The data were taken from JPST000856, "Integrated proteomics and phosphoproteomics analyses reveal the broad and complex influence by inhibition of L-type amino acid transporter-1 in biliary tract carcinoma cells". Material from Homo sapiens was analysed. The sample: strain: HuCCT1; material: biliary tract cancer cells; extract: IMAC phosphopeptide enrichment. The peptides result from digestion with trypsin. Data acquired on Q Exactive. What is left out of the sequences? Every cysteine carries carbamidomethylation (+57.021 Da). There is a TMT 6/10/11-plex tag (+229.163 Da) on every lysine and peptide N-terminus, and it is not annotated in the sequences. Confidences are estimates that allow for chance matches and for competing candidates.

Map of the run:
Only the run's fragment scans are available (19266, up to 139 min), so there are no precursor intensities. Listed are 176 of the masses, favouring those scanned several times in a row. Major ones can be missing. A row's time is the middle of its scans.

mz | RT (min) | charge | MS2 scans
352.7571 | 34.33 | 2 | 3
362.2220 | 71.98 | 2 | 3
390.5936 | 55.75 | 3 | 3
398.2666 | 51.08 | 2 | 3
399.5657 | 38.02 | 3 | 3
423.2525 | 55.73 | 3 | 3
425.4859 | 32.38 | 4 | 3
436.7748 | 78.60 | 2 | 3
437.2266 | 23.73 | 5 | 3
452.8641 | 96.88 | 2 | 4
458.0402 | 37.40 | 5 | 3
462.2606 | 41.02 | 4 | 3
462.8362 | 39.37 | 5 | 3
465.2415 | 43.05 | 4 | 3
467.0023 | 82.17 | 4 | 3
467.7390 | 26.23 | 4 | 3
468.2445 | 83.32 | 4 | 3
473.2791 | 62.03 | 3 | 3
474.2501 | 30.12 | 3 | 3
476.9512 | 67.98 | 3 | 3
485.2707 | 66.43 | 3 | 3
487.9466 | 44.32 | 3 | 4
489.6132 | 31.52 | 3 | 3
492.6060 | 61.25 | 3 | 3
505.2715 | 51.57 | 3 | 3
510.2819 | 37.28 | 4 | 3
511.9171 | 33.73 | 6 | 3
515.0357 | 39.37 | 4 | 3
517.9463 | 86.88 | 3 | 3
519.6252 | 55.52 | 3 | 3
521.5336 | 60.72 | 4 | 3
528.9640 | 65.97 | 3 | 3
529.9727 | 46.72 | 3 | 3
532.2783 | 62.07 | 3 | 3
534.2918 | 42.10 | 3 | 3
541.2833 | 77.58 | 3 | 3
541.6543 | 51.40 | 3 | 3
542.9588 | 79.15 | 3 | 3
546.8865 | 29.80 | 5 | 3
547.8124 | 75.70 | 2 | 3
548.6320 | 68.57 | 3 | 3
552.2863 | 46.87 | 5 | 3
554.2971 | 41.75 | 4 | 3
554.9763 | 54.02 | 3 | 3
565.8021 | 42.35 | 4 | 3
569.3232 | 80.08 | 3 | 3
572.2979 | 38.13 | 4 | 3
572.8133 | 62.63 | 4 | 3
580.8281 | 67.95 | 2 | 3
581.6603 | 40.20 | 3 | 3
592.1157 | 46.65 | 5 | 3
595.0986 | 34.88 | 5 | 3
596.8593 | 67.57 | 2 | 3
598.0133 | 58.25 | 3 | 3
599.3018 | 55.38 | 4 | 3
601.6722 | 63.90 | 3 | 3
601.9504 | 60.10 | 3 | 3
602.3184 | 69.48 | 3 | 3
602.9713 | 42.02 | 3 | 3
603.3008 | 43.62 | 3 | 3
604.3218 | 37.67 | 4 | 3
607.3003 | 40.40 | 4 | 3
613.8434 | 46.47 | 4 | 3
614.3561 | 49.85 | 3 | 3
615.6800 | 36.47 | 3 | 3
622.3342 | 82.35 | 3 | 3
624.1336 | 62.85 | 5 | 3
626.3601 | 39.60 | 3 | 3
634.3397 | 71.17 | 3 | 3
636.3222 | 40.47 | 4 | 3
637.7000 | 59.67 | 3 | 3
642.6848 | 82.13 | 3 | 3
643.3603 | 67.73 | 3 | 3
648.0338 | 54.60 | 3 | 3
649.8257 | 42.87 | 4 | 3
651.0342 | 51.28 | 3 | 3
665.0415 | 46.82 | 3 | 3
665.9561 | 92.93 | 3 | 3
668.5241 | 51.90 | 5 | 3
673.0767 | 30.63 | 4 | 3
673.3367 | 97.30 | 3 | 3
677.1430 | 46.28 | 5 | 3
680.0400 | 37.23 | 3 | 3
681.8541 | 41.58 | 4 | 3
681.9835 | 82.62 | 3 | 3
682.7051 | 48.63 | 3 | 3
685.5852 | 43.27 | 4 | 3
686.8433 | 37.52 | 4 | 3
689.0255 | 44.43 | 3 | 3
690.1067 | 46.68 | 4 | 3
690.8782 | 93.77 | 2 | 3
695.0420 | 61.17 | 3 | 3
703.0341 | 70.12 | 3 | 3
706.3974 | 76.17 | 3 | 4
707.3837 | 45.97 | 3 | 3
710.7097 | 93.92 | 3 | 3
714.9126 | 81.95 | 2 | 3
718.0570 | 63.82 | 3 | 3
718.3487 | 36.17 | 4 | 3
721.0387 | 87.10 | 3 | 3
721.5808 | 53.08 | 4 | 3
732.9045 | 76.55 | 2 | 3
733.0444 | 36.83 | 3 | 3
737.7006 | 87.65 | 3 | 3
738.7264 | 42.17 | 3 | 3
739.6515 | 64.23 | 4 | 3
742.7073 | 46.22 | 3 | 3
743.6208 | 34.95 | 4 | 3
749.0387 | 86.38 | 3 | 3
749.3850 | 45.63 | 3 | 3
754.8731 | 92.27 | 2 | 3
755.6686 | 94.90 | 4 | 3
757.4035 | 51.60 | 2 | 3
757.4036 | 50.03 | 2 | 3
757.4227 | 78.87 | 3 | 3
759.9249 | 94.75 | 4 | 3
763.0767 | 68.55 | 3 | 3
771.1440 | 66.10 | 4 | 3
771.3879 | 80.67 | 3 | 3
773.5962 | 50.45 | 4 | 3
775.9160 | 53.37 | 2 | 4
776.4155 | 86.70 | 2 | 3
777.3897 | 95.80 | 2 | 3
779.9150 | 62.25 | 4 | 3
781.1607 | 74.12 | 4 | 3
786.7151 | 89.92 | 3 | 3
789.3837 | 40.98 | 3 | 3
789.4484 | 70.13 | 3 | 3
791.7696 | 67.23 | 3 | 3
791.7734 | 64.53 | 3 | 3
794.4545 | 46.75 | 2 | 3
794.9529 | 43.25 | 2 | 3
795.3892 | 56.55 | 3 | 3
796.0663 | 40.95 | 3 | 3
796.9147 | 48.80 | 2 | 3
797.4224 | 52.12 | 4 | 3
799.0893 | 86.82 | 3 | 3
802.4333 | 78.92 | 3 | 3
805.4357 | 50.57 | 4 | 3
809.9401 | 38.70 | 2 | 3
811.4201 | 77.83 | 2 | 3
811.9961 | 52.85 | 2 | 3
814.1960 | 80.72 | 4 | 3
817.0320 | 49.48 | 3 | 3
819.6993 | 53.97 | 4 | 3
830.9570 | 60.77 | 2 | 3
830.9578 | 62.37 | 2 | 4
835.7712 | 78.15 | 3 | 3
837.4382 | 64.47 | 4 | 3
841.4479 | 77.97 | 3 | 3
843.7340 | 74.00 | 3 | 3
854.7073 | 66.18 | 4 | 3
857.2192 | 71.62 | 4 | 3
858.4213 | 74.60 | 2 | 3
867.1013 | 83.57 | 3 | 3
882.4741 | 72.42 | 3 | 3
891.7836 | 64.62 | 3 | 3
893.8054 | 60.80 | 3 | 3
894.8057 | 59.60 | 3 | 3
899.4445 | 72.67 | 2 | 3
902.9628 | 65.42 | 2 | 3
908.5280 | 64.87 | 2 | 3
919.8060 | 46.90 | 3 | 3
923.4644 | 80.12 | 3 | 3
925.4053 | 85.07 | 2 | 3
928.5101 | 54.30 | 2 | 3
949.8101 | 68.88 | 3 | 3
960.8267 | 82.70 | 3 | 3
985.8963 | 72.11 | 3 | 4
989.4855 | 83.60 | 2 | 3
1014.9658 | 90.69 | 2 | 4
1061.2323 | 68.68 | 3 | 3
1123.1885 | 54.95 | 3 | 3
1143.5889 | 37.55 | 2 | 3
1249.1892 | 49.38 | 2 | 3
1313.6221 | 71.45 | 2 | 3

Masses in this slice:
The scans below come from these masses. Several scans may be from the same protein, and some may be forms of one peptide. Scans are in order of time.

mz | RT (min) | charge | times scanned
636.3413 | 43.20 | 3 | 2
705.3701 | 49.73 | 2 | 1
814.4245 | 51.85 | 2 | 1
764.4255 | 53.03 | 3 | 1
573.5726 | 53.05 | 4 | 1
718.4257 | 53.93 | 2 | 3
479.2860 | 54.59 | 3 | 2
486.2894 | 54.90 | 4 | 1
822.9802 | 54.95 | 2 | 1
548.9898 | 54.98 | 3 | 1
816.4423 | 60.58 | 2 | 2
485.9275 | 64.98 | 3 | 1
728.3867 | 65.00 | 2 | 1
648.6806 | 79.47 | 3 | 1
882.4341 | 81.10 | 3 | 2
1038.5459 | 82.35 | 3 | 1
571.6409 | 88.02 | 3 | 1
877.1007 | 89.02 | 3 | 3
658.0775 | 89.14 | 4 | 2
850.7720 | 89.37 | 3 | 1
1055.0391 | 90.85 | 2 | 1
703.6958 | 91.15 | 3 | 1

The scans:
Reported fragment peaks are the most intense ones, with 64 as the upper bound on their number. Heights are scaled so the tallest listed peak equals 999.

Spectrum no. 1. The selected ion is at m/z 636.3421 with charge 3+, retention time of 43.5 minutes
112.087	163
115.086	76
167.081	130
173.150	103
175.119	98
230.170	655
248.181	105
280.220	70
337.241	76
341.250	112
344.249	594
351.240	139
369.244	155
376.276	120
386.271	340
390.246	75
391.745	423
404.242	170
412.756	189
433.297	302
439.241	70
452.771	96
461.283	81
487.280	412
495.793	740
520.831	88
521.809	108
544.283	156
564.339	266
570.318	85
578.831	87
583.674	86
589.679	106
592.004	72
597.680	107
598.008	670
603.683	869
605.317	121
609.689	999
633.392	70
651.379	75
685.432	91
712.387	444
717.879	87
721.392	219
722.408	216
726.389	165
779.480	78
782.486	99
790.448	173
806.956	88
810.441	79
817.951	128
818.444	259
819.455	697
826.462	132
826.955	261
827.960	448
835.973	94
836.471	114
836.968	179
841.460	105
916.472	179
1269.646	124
Peptide: RPAGGRPS[+79.9663]PSAMGK
Assignment confidence: secure
From: La-related protein 4B (LARP4B, Q92615)
Ions assigned: {"y1": 376.28, "y2": 433.30, "y3": 564.34, "y5": 722.41, "y6": 819.46, "b1": 386.27, "b6^2": 412.76, "b7^2": 461.28, "y13-H3PO4^2": 712.39, "b5-NH3": 651.38, "b6-NH3^2": 404.24, "b7-NH3^2": 452.77, "b8-H3PO4^2": 495.79, "precursor-H3PO4^3": 603.68, "internal PAGGR": 439.24, "immonium R-NH3": 112.09, "whole tag": 230.17}

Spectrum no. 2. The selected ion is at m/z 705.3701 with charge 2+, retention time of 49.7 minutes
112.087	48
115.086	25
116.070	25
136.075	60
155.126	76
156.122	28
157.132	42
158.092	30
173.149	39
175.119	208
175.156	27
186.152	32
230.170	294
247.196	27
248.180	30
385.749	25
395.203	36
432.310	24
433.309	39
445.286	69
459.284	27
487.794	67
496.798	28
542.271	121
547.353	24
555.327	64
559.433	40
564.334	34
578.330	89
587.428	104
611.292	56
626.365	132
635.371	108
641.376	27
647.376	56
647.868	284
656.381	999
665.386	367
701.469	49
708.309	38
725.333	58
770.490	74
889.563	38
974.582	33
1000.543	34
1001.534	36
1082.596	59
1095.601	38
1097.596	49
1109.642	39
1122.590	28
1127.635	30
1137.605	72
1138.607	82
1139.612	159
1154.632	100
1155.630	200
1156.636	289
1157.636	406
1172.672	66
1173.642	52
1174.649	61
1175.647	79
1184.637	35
Peptide: KNS[+79.9663]FGYR
Assignment confidence: secure
From: La-related protein 4B (LARP4B, Q92615)
Ions assigned: {"y1": 175.12, "y3": 395.20, "y4": 542.27, "b1": 587.43, "b2": 701.47, "y1-NH3": 158.09, "y5-H3PO4": 611.29, "y6-H3PO4": 725.33, "b3-H3PO4": 770.49, "b4-H3PO4^2": 459.28, "b5-H3PO4": 974.58, "b5-H3PO4^2": 487.79, "a1": 559.43, "precursor-H3PO4^2": 656.38, "immonium R-NH3": 112.09, "immonium Y": 136.08, "whole tag": 230.17}

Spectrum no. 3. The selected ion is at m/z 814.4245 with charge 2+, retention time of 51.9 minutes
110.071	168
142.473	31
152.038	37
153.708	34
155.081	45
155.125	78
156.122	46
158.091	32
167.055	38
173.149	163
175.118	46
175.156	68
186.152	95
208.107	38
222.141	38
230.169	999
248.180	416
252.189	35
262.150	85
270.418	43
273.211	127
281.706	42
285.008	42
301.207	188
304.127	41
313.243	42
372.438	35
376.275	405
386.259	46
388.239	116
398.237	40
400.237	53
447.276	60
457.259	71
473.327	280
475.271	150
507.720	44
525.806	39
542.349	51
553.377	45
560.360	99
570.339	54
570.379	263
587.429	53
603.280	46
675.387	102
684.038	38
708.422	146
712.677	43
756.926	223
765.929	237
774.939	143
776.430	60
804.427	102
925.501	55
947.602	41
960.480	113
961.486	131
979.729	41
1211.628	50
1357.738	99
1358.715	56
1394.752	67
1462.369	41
Peptide: ASSLSESS[+79.9663]PPK
Assignment confidence: favoured
Alternatives: ASSLSES[+79.9663]SPPK (outside chance)
From: LIM domain and actin-binding protein 1 (LIMA1, Q9UHB6)
Ions assigned (top candidate): {"y1": 376.28, "y2": 473.33, "y3": 570.38, "b1": 301.21, "b2": 388.24, "b3": 475.27, "b5": 675.39, "b6": 804.43, "b3-H2O": 457.26, "b4-H2O": 570.34, "b8-H3PO4": 960.48, "a1": 273.21, "a3": 447.28, "a6": 776.43, "whole tag": 230.17, "b8-H3PO4 M+1": 961.49}

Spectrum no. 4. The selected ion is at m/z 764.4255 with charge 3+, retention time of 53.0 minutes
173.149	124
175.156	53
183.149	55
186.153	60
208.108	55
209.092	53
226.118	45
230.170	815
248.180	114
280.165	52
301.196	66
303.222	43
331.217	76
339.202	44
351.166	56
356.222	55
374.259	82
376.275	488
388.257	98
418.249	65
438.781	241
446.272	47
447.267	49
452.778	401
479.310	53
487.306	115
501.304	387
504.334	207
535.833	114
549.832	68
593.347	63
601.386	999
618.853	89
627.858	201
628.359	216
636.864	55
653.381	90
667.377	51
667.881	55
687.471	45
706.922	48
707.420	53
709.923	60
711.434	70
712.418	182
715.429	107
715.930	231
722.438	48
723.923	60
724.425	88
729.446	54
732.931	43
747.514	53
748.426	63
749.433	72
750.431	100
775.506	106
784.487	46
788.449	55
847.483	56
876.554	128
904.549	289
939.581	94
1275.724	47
Peptide: TSKEPPSS[+79.9663]PLQPQK
Assignment confidence: probable
From: La-related protein 4B (LARP4B, Q92615)
Ions assigned: {"y1": 376.28, "y2": 504.33, "y3": 601.39, "y3^2": 301.20, "y4": 729.45, "y6": 939.58, "b1": 331.22, "b2": 418.25, "b3": 775.51, "b3^2": 388.26, "b4": 904.55, "b4^2": 452.78, "b5^2": 501.30, "b6^2": 549.83, "b7^2": 593.35, "y2-NH3": 487.31, "y4-H2O": 711.43, "y4-NH3": 712.42, "b8-H3PO4^2": 627.86, "b10-H3PO4^2": 732.93, "a1": 303.22, "a3": 747.51, "a4": 876.55, "internal QP": 226.12, "internal PLQ": 339.20, "whole tag": 230.17, "b8-H3PO4^2 M+1": 628.36}

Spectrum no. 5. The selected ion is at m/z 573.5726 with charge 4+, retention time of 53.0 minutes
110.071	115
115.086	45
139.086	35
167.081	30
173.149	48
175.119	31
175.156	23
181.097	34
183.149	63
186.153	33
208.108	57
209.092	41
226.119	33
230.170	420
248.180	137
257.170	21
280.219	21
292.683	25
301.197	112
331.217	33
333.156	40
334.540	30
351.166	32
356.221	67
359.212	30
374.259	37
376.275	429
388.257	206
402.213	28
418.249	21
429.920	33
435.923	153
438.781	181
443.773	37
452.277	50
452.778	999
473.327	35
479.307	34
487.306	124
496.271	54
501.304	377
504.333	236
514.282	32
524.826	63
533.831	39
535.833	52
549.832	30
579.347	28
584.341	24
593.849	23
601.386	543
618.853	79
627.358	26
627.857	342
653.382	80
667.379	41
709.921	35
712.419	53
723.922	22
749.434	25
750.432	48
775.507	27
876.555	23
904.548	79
The same neutral mass as scan 4, at another charge and at about the same time. A modification may sit on another residue here, which would move the fragments between the two sites. Shared peaks include scan 4's b4, b4^2, b5^2, b6^2, y1, y2, y3 and y3^2.
Peptide: TSKEPPS[+79.9663]SPLQPQK
Assignment confidence: uncertain
Alternatives: TSKEPPSS[+79.9663]PLQPQK (uncertain)
From: La-related protein 4B (LARP4B, Q92615)
Ions assigned (top candidate): {"y1": 376.28, "y2": 504.33, "y3": 601.39, "y3^2": 301.20, "b1": 331.22, "b2": 418.25, "b3": 775.51, "b3^2": 388.26, "b4": 904.55, "b4^2": 452.78, "b5^2": 501.30, "b6^2": 549.83, "y2-NH3": 487.31, "y3-NH3^2": 292.68, "y4-NH3": 712.42, "b4-H2O^2": 443.77, "b7-H3PO4^2": 584.34, "b8-H3PO4^2": 627.86, "a4": 876.56, "internal QP": 226.12, "whole tag": 230.17}

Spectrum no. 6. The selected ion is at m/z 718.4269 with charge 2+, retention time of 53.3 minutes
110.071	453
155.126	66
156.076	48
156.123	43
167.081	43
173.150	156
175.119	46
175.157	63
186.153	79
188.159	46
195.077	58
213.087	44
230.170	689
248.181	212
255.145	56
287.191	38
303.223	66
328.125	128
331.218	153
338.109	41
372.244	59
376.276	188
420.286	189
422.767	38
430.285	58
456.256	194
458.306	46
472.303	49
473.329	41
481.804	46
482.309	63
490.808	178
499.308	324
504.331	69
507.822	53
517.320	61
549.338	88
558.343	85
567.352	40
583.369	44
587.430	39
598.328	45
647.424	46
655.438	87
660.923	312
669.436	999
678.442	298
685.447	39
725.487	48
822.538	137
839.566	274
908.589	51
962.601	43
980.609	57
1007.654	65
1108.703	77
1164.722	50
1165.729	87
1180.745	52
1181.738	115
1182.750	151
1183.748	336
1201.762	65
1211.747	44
Peptide: TVS[+79.9663]PPIRK
Assignment confidence: secure
From: LIM domain and actin-binding protein 1 (LIMA1, Q9UHB6)
Ions assigned: {"y1": 376.28, "y5": 839.57, "y5^2": 420.29, "b1": 331.22, "b2": 430.29, "y4-NH3": 725.49, "y5-NH3": 822.54, "y6-H3PO4": 908.59, "y7-H3PO4": 1007.65, "y7-H3PO4^2": 504.33, "b3-H3PO4": 499.31, "b7-H3PO4": 962.60, "b7-H3PO4^2": 481.80, "a1": 303.22, "precursor-H3PO4^2": 669.44, "whole tag": 230.17}

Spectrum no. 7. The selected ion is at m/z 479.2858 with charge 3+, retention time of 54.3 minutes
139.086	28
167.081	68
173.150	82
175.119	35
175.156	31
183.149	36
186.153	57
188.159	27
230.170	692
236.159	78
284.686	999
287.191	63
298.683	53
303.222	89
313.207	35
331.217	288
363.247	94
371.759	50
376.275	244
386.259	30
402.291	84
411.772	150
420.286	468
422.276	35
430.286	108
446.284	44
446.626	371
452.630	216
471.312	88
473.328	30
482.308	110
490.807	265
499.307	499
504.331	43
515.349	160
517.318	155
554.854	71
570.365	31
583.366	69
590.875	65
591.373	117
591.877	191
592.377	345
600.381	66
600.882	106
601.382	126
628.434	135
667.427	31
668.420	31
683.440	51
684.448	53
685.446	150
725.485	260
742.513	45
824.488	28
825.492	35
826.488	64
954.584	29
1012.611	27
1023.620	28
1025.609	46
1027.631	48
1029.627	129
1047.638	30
The same neutral mass as scan 6, in a different charge state. Shared peaks include scan 6's b1, b2, y1 and y5^2.
Peptide: TVS[+79.9663]PPIRK
Assignment confidence: secure
From: LIM domain and actin-binding protein 1 (LIMA1, Q9UHB6)
Ions assigned: {"y1": 376.28, "y4": 742.51, "y4^2": 371.76, "y5^2": 420.29, "b1": 331.22, "b2": 430.29, "y2-NH3": 515.35, "y3-NH3": 628.43, "y4-NH3": 725.49, "y4-NH3^2": 363.25, "y5-NH3^2": 411.77, "y7-H3PO4^2": 504.33, "b3-H3PO4": 499.31, "a1": 303.22, "a2": 402.29, "precursor-H3PO4^3": 446.63, "whole tag": 230.17}

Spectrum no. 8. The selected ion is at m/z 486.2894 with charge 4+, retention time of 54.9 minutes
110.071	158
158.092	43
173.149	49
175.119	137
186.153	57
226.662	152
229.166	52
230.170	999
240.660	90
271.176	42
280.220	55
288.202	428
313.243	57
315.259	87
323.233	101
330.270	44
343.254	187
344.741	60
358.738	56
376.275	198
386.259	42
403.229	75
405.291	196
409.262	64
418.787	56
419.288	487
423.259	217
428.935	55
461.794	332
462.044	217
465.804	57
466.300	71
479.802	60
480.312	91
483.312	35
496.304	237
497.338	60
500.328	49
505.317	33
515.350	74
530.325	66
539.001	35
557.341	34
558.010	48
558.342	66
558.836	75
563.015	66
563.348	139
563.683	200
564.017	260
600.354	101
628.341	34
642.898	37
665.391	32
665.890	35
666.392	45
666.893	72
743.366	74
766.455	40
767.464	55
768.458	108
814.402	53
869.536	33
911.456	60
Peptide: KEEITGT[+79.9663]LRK
Assignment confidence: probable
From: Isoform 2 of Talin-1 (TLN1, Q9Y490-2) (or a close relative)
Ions assigned: {"y1": 376.28, "y3^2": 323.23, "b2^2": 358.74, "b3^2": 423.26, "b4^2": 479.80, "b5^2": 530.33, "b6^2": 558.84, "y2-NH3": 515.35, "y7-H3PO4^2": 500.33, "b7-H3PO4^2": 600.35, "precursor-H3PO4^4": 461.79, "whole tag": 230.17, "precursor-H3PO4^4 M+1": 462.04}

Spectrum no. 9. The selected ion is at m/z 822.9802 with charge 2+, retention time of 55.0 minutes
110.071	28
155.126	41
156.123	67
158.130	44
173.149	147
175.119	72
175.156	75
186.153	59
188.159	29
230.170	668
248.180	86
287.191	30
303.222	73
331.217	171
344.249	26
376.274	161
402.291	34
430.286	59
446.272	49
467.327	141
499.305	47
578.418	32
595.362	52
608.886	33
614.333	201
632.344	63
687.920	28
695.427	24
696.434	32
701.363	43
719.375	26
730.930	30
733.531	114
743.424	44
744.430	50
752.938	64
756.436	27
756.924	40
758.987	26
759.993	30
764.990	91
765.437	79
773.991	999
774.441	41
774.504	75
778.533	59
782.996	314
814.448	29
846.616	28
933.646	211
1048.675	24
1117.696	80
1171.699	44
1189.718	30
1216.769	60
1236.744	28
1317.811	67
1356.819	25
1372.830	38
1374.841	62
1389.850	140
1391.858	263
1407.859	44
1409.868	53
Peptide: TVS[+79.9663]DSIKK
Assignment confidence: secure
From: Isoform 2 of Talin-1 (TLN1, Q9Y490-2) (or a close relative)
Ions assigned: {"y1": 376.27, "y2": 733.53, "y3": 846.62, "y4": 933.65, "y4^2": 467.33, "y5": 1048.68, "b1": 331.22, "b2": 430.29, "y6-H3PO4": 1117.70, "y7-H3PO4": 1216.77, "y7-H3PO4^2": 608.89, "b3-H3PO4": 499.31, "b4-H3PO4": 614.33, "b5-H3PO4": 701.36, "b6-H3PO4": 814.45, "b7-H3PO4": 1171.70, "a1": 303.22, "a2": 402.29, "precursor-H3PO4^2": 773.99, "whole tag": 230.17}

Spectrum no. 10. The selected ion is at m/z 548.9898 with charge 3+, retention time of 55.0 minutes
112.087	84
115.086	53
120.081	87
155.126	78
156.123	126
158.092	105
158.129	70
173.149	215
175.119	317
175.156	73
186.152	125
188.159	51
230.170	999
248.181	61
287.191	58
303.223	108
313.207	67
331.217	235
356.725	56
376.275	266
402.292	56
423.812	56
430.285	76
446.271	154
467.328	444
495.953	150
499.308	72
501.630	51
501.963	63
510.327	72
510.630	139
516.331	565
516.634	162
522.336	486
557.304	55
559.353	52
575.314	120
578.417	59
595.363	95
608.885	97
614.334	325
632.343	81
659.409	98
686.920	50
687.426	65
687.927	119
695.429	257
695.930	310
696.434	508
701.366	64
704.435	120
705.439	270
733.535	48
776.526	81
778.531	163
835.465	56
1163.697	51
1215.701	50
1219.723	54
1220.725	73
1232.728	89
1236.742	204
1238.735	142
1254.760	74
Same neutral mass as scan 9, in a different charge state and at about the same time. The peaks in common include that scan's b1, b2, y1, y2 and y4^2.
Peptide: TVS[+79.9663]DSIKK
Assignment confidence: probable
Alternatives: TVSDS[+79.9663]IKK (outside chance)
From: Isoform 2 of Talin-1 (TLN1, Q9Y490-2) (or a close relative)
Ions assigned (top candidate): {"y1": 376.28, "y2": 733.54, "y3^2": 423.81, "y4^2": 467.33, "b1": 331.22, "b2": 430.29, "y6-H3PO4^2": 559.35, "y7-H3PO4^2": 608.89, "b3-H3PO4": 499.31, "b4-H3PO4": 614.33, "b5-H3PO4": 701.37, "a1": 303.22, "a2": 402.29, "precursor-H3PO4^3": 516.33, "whole tag": 230.17}

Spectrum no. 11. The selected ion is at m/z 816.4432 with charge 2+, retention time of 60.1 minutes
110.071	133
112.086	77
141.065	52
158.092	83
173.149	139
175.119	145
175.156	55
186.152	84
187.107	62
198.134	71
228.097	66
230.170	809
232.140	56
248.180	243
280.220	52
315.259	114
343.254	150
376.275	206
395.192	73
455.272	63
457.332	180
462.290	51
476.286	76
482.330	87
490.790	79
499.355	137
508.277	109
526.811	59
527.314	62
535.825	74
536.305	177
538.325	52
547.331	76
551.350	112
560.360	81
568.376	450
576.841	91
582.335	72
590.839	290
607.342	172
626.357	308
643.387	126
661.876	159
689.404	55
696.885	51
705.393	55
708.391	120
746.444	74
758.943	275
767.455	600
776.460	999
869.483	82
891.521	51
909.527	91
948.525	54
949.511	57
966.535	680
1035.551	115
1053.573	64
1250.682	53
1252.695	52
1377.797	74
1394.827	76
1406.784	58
Peptide: LRS[+79.9663]PPEALVQGR
Assignment confidence: secure
From: LIM domain and actin-binding protein 1 (LIMA1, Q9UHB6)
Ions assigned: {"y1": 175.12, "y2": 232.14, "y6": 643.39, "y8": 869.48, "y9": 966.54, "b1": 343.25, "b2": 499.36, "y1-NH3": 158.09, "y6-NH3": 626.36, "y9-H2O": 948.53, "y9-NH3": 949.51, "y10-H3PO4": 1035.55, "b2-NH3": 482.33, "b3-H3PO4": 568.38, "b6-H3PO4": 891.52, "b8-H3PO4^2": 538.33, "a1": 315.26, "precursor-H3PO4^2": 767.46, "internal PPEA": 395.19, "internal PPEAL": 508.28, "internal PPEALV": 607.34, "immonium R-NH3": 112.09, "whole tag": 230.17}

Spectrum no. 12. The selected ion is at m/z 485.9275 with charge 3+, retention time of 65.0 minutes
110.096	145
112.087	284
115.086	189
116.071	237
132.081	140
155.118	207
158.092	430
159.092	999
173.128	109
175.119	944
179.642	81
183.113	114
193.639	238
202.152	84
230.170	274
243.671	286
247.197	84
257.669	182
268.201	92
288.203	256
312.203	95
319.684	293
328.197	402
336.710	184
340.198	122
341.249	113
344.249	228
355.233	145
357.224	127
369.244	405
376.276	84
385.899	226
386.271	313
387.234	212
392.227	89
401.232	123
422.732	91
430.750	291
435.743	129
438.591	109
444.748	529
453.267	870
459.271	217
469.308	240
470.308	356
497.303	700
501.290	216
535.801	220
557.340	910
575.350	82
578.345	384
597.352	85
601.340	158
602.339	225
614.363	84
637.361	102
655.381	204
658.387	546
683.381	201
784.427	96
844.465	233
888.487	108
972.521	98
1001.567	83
Peptide: RQWTSLS[+79.9663]LR
Assignment confidence: secure
From: LIM domain and actin-binding protein 1 (LIMA1, Q9UHB6)
Ions assigned: {"y1": 175.12, "y2": 288.20, "b1": 386.27, "b1^2": 193.64, "b2^2": 257.67, "b4^2": 401.23, "b5": 888.49, "b5^2": 444.75, "b6": 1001.57, "b6^2": 501.29, "y1-NH3": 158.09, "y3-H3PO4": 357.22, "y4-H3PO4": 470.31, "y5-H3PO4": 557.34, "y6-H3PO4": 658.39, "y7-H3PO4": 844.47, "y8-H3PO4": 972.52, "b2-NH3": 497.30, "b3-NH3": 683.38, "b4-NH3": 784.43, "b4-H2O^2": 392.23, "b5-H2O^2": 435.74, "b7-H3PO4^2": 535.80, "precursor-H3PO4^3": 453.27, "immonium R-NH3": 112.09, "immonium W": 159.09, "whole tag": 230.17}

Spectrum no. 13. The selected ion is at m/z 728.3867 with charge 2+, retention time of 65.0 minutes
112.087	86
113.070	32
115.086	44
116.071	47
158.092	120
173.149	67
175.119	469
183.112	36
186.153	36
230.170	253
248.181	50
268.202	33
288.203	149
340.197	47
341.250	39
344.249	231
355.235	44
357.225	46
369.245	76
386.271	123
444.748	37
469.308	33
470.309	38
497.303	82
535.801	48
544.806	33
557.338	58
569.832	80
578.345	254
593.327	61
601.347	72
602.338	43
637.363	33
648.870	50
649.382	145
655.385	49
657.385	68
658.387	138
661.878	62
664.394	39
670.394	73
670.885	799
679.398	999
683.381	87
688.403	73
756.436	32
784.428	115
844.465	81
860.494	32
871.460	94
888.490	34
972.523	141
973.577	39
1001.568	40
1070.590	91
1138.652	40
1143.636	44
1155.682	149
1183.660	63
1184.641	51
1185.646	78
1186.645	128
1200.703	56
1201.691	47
Same neutral mass as scan 12, at another charge and at about the same time. The peaks in common include scan 12's b1, b5, b5^2, b6, y1 and y2.
Peptide: RQWTSLS[+79.9663]LR
Assignment confidence: secure
From: LIM domain and actin-binding protein 1 (LIMA1, Q9UHB6)
Ions assigned: {"y1": 175.12, "y2": 288.20, "b1": 386.27, "b5": 888.49, "b5^2": 444.75, "b6": 1001.57, "y1-NH3": 158.09, "y3-H3PO4": 357.23, "y4-H3PO4": 470.31, "y5-H3PO4": 557.34, "y6-H3PO4": 658.39, "y7-H3PO4": 844.47, "y8-H3PO4": 972.52, "b2-NH3": 497.30, "b3-NH3": 683.38, "b4-NH3": 784.43, "b5-NH3": 871.46, "b7-H3PO4": 1070.59, "b7-H3PO4^2": 535.80, "a5": 860.49, "a6": 973.58, "precursor-H3PO4^2": 679.40, "immonium R-NH3": 112.09, "whole tag": 230.17}

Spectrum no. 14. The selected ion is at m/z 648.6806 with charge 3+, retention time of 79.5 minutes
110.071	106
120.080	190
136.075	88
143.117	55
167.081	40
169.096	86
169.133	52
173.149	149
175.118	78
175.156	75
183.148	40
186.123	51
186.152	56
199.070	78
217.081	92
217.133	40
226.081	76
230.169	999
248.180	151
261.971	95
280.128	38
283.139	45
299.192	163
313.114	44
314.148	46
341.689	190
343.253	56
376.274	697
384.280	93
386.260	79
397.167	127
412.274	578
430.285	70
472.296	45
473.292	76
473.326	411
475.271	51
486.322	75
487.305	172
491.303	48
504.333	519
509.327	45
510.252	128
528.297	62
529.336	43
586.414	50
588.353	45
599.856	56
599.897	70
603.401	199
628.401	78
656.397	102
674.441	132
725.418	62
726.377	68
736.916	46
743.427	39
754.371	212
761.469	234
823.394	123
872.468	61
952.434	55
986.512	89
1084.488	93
Peptide: S[+79.9663]LPFSENVSAVQK
Assignment confidence: secure
From: Serine/threonine-protein kinase N2 (PKN2, Q16513)
Ions assigned: {"y1": 376.27, "y2": 504.33, "y3": 603.40, "y4": 674.44, "y5": 761.47, "b1": 397.17, "b2": 510.25, "b4": 754.37, "b7": 1084.49, "y2-H2O": 486.32, "y2-NH3": 487.31, "b2-H3PO4": 412.27, "b3-H3PO4": 509.33, "b4-H3PO4": 656.40, "b5-H3PO4": 743.43, "b5-H2O": 823.39, "b6-H3PO4": 872.47, "b6-H2O": 952.43, "b7-H3PO4": 986.51, "a4": 726.38, "internal SE-H2O": 199.07, "internal SE": 217.08, "immonium F": 120.08, "whole tag": 230.17}

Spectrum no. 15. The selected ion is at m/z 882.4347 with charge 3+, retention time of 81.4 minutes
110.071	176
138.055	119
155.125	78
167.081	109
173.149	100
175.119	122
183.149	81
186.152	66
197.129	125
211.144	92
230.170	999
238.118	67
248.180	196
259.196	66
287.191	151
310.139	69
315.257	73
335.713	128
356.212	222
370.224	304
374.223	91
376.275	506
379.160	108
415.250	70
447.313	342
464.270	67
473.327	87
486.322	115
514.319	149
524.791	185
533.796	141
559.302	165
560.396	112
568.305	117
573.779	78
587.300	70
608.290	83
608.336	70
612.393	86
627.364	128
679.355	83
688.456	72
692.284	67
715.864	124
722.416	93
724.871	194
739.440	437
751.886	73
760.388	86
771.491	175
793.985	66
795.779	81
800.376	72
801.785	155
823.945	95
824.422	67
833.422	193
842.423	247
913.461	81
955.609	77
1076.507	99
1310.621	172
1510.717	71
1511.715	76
Peptide: GAGVRS[+79.9663]PPDS[+79.9663]PTDALM[+15.9949]QLAK
Assignment confidence: favoured
Alternatives: GAGVRS[+79.9663]PPDSPT[+79.9663]DALM[+15.9949]QLAK (outside chance)
From: Isoform 2 of Talin-1 (TLN1, Q9Y490-2)
Ions assigned (top candidate): {"y1": 376.28, "y2": 447.31, "y3": 560.40, "y4": 688.46, "b1": 287.19, "b3": 415.25, "b4": 514.32, "b5^2": 335.71, "b9^2": 573.78, "y5-CH4SO": 771.49, "y7-CH4SO": 955.61, "b6-H3PO4": 739.44, "b6-H3PO4^2": 370.22, "b9-H3PO4^2": 524.79, "b10-H3PO4^2": 608.29, "b14-H3PO4^2": 800.38, "a1": 259.20, "a4": 486.32, "internal PPD": 310.14, "whole tag": 230.17}

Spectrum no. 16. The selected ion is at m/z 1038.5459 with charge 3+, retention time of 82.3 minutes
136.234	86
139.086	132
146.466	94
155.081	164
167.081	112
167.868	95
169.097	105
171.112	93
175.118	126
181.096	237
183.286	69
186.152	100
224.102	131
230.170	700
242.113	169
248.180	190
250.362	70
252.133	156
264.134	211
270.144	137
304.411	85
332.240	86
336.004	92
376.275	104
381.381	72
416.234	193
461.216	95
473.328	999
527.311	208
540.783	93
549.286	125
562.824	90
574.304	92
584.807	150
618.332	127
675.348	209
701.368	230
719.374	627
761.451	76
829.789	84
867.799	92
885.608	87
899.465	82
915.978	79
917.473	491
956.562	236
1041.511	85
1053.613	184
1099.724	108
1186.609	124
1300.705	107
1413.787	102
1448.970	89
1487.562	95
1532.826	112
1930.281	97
Peptide: no reliable match

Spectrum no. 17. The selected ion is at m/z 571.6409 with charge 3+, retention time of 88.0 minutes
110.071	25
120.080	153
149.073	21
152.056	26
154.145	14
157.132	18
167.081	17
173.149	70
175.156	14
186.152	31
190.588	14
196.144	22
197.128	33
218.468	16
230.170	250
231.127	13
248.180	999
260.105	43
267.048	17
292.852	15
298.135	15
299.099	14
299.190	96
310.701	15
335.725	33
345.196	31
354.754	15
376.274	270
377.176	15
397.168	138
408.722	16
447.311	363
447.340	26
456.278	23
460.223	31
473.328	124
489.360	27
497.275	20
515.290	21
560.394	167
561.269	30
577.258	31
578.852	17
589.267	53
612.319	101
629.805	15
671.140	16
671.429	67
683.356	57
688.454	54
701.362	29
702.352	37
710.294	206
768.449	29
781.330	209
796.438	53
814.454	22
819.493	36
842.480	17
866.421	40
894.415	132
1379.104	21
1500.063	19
Peptide: S[+79.9663]PTDALMQLAK
Assignment confidence: secure
From: Isoform 2 of Talin-1 (TLN1, Q9Y490-2)
Ions assigned: {"y1": 376.27, "y2": 447.31, "y3": 560.39, "y4": 688.45, "y5": 819.49, "b1": 397.17, "b4": 710.29, "b5": 781.33, "b6": 894.42, "y4-NH3": 671.43, "b3-H2O": 577.26, "b4-H3PO4": 612.32, "b5-H3PO4": 683.36, "b6-H3PO4": 796.44, "a6": 866.42, "internal MQ": 260.11, "whole tag": 230.17}

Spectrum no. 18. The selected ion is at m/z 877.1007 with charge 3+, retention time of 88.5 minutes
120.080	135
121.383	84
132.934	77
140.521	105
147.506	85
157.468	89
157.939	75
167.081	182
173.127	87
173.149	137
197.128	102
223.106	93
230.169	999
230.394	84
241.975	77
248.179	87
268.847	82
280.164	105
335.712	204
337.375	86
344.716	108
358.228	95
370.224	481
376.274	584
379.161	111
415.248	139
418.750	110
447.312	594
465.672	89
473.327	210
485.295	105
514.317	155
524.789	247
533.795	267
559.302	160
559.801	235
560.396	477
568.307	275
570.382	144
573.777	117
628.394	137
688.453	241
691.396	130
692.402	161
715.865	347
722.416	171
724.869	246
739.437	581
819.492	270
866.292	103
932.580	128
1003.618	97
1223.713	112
Compared with scan 17, the neutral mass is about 916.38 Da heavier. The peaks in common include scan 17's y1, y2, y3, y4 and y5.
Peptide: GAGVRS[+79.9663]PPDSPT[+79.9663]DALMQLAK
Assignment confidence: favoured
Alternatives: GAGVRS[+79.9663]PPDS[+79.9663]PTDALMQLAK (outside chance)
From: Isoform 2 of Talin-1 (TLN1, Q9Y490-2)
Ions assigned (top candidate): {"y1": 376.27, "y2": 447.31, "y3": 560.40, "y4": 688.45, "y5": 819.49, "y6": 932.58, "y7": 1003.62, "b2": 358.23, "b3": 415.25, "b4": 514.32, "b5^2": 335.71, "b9^2": 573.78, "b6-H3PO4": 739.44, "b6-H3PO4^2": 370.22, "b7-H3PO4^2": 418.75, "b9-H3PO4^2": 524.79, "b10-H3PO4^2": 568.31, "whole tag": 230.17}

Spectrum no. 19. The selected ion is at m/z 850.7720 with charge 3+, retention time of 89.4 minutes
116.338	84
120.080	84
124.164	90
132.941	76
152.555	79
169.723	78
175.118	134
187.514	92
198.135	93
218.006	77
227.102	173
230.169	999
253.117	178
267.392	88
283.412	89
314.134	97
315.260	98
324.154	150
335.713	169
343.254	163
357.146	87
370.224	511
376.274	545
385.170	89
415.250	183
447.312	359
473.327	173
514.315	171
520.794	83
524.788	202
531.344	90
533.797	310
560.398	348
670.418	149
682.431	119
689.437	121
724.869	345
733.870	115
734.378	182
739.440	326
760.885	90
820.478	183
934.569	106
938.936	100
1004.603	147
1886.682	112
Compared with scan 17, this peptide measures about 837.39 Da heavier. The peaks in common include scan 17's y1, y2 and y3.
Peptide: GAGVRSPPDS[+79.9663]PTDALMQ[+0.9840]LAK
Assignment confidence: probable
From: Isoform 2 of Talin-1 (TLN1, Q9Y490-2)
Ions assigned: {"y1": 376.27, "y2": 447.31, "y3": 560.40, "y4": 689.44, "y5": 820.48, "y7": 1004.60, "b3": 415.25, "b4": 514.32, "b5": 670.42, "b5^2": 335.71, "b9^2": 533.80, "b6-H2O": 739.44, "b6-H2O^2": 370.22, "b9-H2O^2": 524.79, "b13-H3PO4^2": 724.87, "internal PTD": 314.13, "internal PTDA": 385.17, "whole tag": 230.17}

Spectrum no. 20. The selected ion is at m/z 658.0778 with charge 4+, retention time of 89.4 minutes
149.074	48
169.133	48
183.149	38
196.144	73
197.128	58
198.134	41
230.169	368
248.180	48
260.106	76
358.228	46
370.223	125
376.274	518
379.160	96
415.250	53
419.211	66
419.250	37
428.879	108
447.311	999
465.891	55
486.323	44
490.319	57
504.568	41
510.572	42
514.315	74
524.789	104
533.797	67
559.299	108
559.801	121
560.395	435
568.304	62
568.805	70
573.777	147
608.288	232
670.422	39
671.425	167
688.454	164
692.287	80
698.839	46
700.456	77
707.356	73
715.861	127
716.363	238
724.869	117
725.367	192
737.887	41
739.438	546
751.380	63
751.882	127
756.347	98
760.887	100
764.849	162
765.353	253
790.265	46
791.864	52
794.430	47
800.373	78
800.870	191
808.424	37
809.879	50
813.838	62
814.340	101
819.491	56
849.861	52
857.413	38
Against scan 19, this peptide measures about 78.99 Da heavier. The peaks in common include that scan's b3, b4, b5, y1, y2 and y3.
Peptide: GAGVRS[+79.9663]PPDS[+79.9663]PTDALMQLAK
Assignment confidence: probable
Alternatives: GAGVRS[+79.9663]PPDSPT[+79.9663]DALMQLAK (outside chance)
From: Isoform 2 of Talin-1 (TLN1, Q9Y490-2)
Ions assigned (top candidate): {"y1": 376.27, "y2": 447.31, "y3": 560.40, "y4": 688.45, "y5": 819.49, "b2": 358.23, "b3": 415.25, "b4": 514.32, "b5": 670.42, "b6^2": 419.21, "b9^2": 573.78, "b13^2": 813.84, "y4-NH3": 671.43, "b6-H3PO4": 739.44, "b6-H3PO4^2": 370.22, "b9-H3PO4^2": 524.79, "b10-H3PO4^2": 608.29, "b13-H3PO4^2": 764.85, "b14-H3PO4^2": 800.37, "a4": 486.32, "internal MQ": 260.11, "whole tag": 230.17, "b13-H3PO4^2 M+1": 765.35, "b13^2 M+1": 814.34}

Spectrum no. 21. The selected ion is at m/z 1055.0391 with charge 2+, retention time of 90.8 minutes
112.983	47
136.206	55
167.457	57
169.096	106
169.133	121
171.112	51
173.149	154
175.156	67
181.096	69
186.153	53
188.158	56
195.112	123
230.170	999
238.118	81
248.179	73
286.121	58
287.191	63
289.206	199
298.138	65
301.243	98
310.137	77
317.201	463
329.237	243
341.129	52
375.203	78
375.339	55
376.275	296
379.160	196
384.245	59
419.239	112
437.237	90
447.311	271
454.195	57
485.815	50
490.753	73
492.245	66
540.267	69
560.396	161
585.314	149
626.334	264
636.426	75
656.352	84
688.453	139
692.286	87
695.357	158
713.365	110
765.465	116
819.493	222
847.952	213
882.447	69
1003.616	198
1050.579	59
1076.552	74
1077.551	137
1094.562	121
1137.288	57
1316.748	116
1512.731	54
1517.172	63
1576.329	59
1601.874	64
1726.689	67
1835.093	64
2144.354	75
Relative to scan 17, the neutral mass is about 396.16 Da heavier. Recurring here: scan 17's y1, y2, y3, y4 and y5.
Peptide: SPPDS[+79.9663]PTDALMQLAK
Assignment confidence: favoured
Alternatives: SPPDSPT[+79.9663]DALMQLAK (outside chance)
From: Isoform 2 of Talin-1 (TLN1, Q9Y490-2)
Ions assigned (top candidate): {"y1": 376.28, "y2": 447.31, "y3": 560.40, "y4": 688.45, "y5": 819.49, "y7": 1003.62, "y10": 1316.75, "b1": 317.20, "b4": 626.33, "y14-H3PO4^2": 847.95, "b5-H3PO4": 695.36, "a1": 289.21, "internal PPD": 310.14, "whole tag": 230.17}

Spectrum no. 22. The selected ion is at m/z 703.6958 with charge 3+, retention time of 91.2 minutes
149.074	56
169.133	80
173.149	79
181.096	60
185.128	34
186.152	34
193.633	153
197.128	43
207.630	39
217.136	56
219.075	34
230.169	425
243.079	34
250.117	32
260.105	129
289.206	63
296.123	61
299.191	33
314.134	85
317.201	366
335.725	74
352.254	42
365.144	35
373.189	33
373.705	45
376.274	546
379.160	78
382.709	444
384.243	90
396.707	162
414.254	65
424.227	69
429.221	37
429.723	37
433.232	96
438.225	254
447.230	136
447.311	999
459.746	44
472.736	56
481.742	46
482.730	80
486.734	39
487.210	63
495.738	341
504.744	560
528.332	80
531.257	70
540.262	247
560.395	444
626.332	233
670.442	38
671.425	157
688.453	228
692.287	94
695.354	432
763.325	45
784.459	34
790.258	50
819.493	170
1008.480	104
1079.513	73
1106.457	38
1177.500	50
Against scan 17, this peptide measures about 396.16 Da heavier. Recurring here: that scan's y1, y2, y3, y4 and y5. Shifted by that mass: that scan's b4 to 1106.46 (b8 here), b5 to 1177.50 (b9 here).
Peptide: SPPDS[+79.9663]PTDALMQLAK
Assignment confidence: secure
From: Isoform 2 of Talin-1 (TLN1, Q9Y490-2)
Ions assigned: {"y1": 376.27, "y2": 447.31, "y3": 560.40, "y4": 688.45, "y5": 819.49, "b1": 317.20, "b2": 414.25, "b4": 626.33, "b8": 1106.46, "b9": 1177.50, "y4-H2O": 670.44, "y4-NH3": 671.43, "b5-H3PO4": 695.35, "b8-H3PO4": 1008.48, "b9-H3PO4": 1079.51, "a1": 289.21, "internal AL": 185.13, "internal MQ": 260.11, "internal PTD-H2O": 296.12, "internal PTD": 314.13, "internal LMQ": 373.19, "whole tag": 230.17}

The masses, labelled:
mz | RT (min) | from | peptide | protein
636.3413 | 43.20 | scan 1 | RPAGGRPS[+79.9663]PSAMGK | LARP4B
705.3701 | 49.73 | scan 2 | KNS[+79.9663]FGYR | LARP4B
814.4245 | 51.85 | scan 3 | ASSLSESS[+79.9663]PPK (site uncertain) | LIMA1
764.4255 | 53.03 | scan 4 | TSKEPPSS[+79.9663]PLQPQK | LARP4B
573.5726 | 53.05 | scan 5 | TSKEPPS[+79.9663]SPLQPQK (site uncertain) | LARP4B
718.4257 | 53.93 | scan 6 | TVS[+79.9663]PPIRK | LIMA1
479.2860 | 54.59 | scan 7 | TVS[+79.9663]PPIRK | LIMA1
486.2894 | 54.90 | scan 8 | KEEITGT[+79.9663]LRK | TLN1 (or a close relative)
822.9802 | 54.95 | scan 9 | TVS[+79.9663]DSIKK | TLN1 (or a close relative)
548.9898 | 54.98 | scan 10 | TVS[+79.9663]DSIKK (site uncertain) | TLN1 (or a close relative)
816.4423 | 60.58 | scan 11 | LRS[+79.9663]PPEALVQGR | LIMA1
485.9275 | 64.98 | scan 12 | RQWTSLS[+79.9663]LR | LIMA1
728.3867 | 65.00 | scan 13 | RQWTSLS[+79.9663]LR | LIMA1
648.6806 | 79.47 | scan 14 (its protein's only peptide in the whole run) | S[+79.9663]LPFSENVSAVQK | PKN2 (rests on one peptide)
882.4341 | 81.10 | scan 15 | GAGVRS[+79.9663]PPDS[+79.9663]PTDALM[+15.9949]QLAK (site uncertain) | TLN1
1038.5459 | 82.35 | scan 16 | unknown | -
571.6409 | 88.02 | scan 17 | S[+79.9663]PTDALMQLAK | TLN1
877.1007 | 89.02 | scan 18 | GAGVRS[+79.9663]PPDSPT[+79.9663]DALMQLAK (site uncertain) | TLN1
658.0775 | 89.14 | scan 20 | GAGVRS[+79.9663]PPDS[+79.9663]PTDALMQLAK (site uncertain) | TLN1
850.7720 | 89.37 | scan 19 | GAGVRSPPDS[+79.9663]PTDALMQ[+0.9840]LAK | TLN1
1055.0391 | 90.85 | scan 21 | SPPDS[+79.9663]PTDALMQLAK (site uncertain) | TLN1
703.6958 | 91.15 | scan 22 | SPPDS[+79.9663]PTDALMQLAK | TLN1

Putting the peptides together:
- Scans 1, 2, 4 and 5: 3 peptides of La-related protein 4B (LARP4B, Q92615). These scans cover residues 496-502, 657-670 and 711-724 of its 738 residues.
- Scans 3, 6, 7, 11, 12 and 13: 4 peptides of LIM domain and actin-binding protein 1 (LIMA1, Q9UHB6). These scans cover residues 9-17, 130-141, 367-377 and 607-614 of its 759 residues.
- Scans 8, 9, 10, 15, 17, 18, 19, 20, 21 and 22: 5 peptides of Isoform 2 of Talin-1 (TLN1, Q9Y490-2). These scans cover residues 138-147, 671-690 and 1656-1663 of its 2558 residues. 2 of the peptides could also come from a close relative.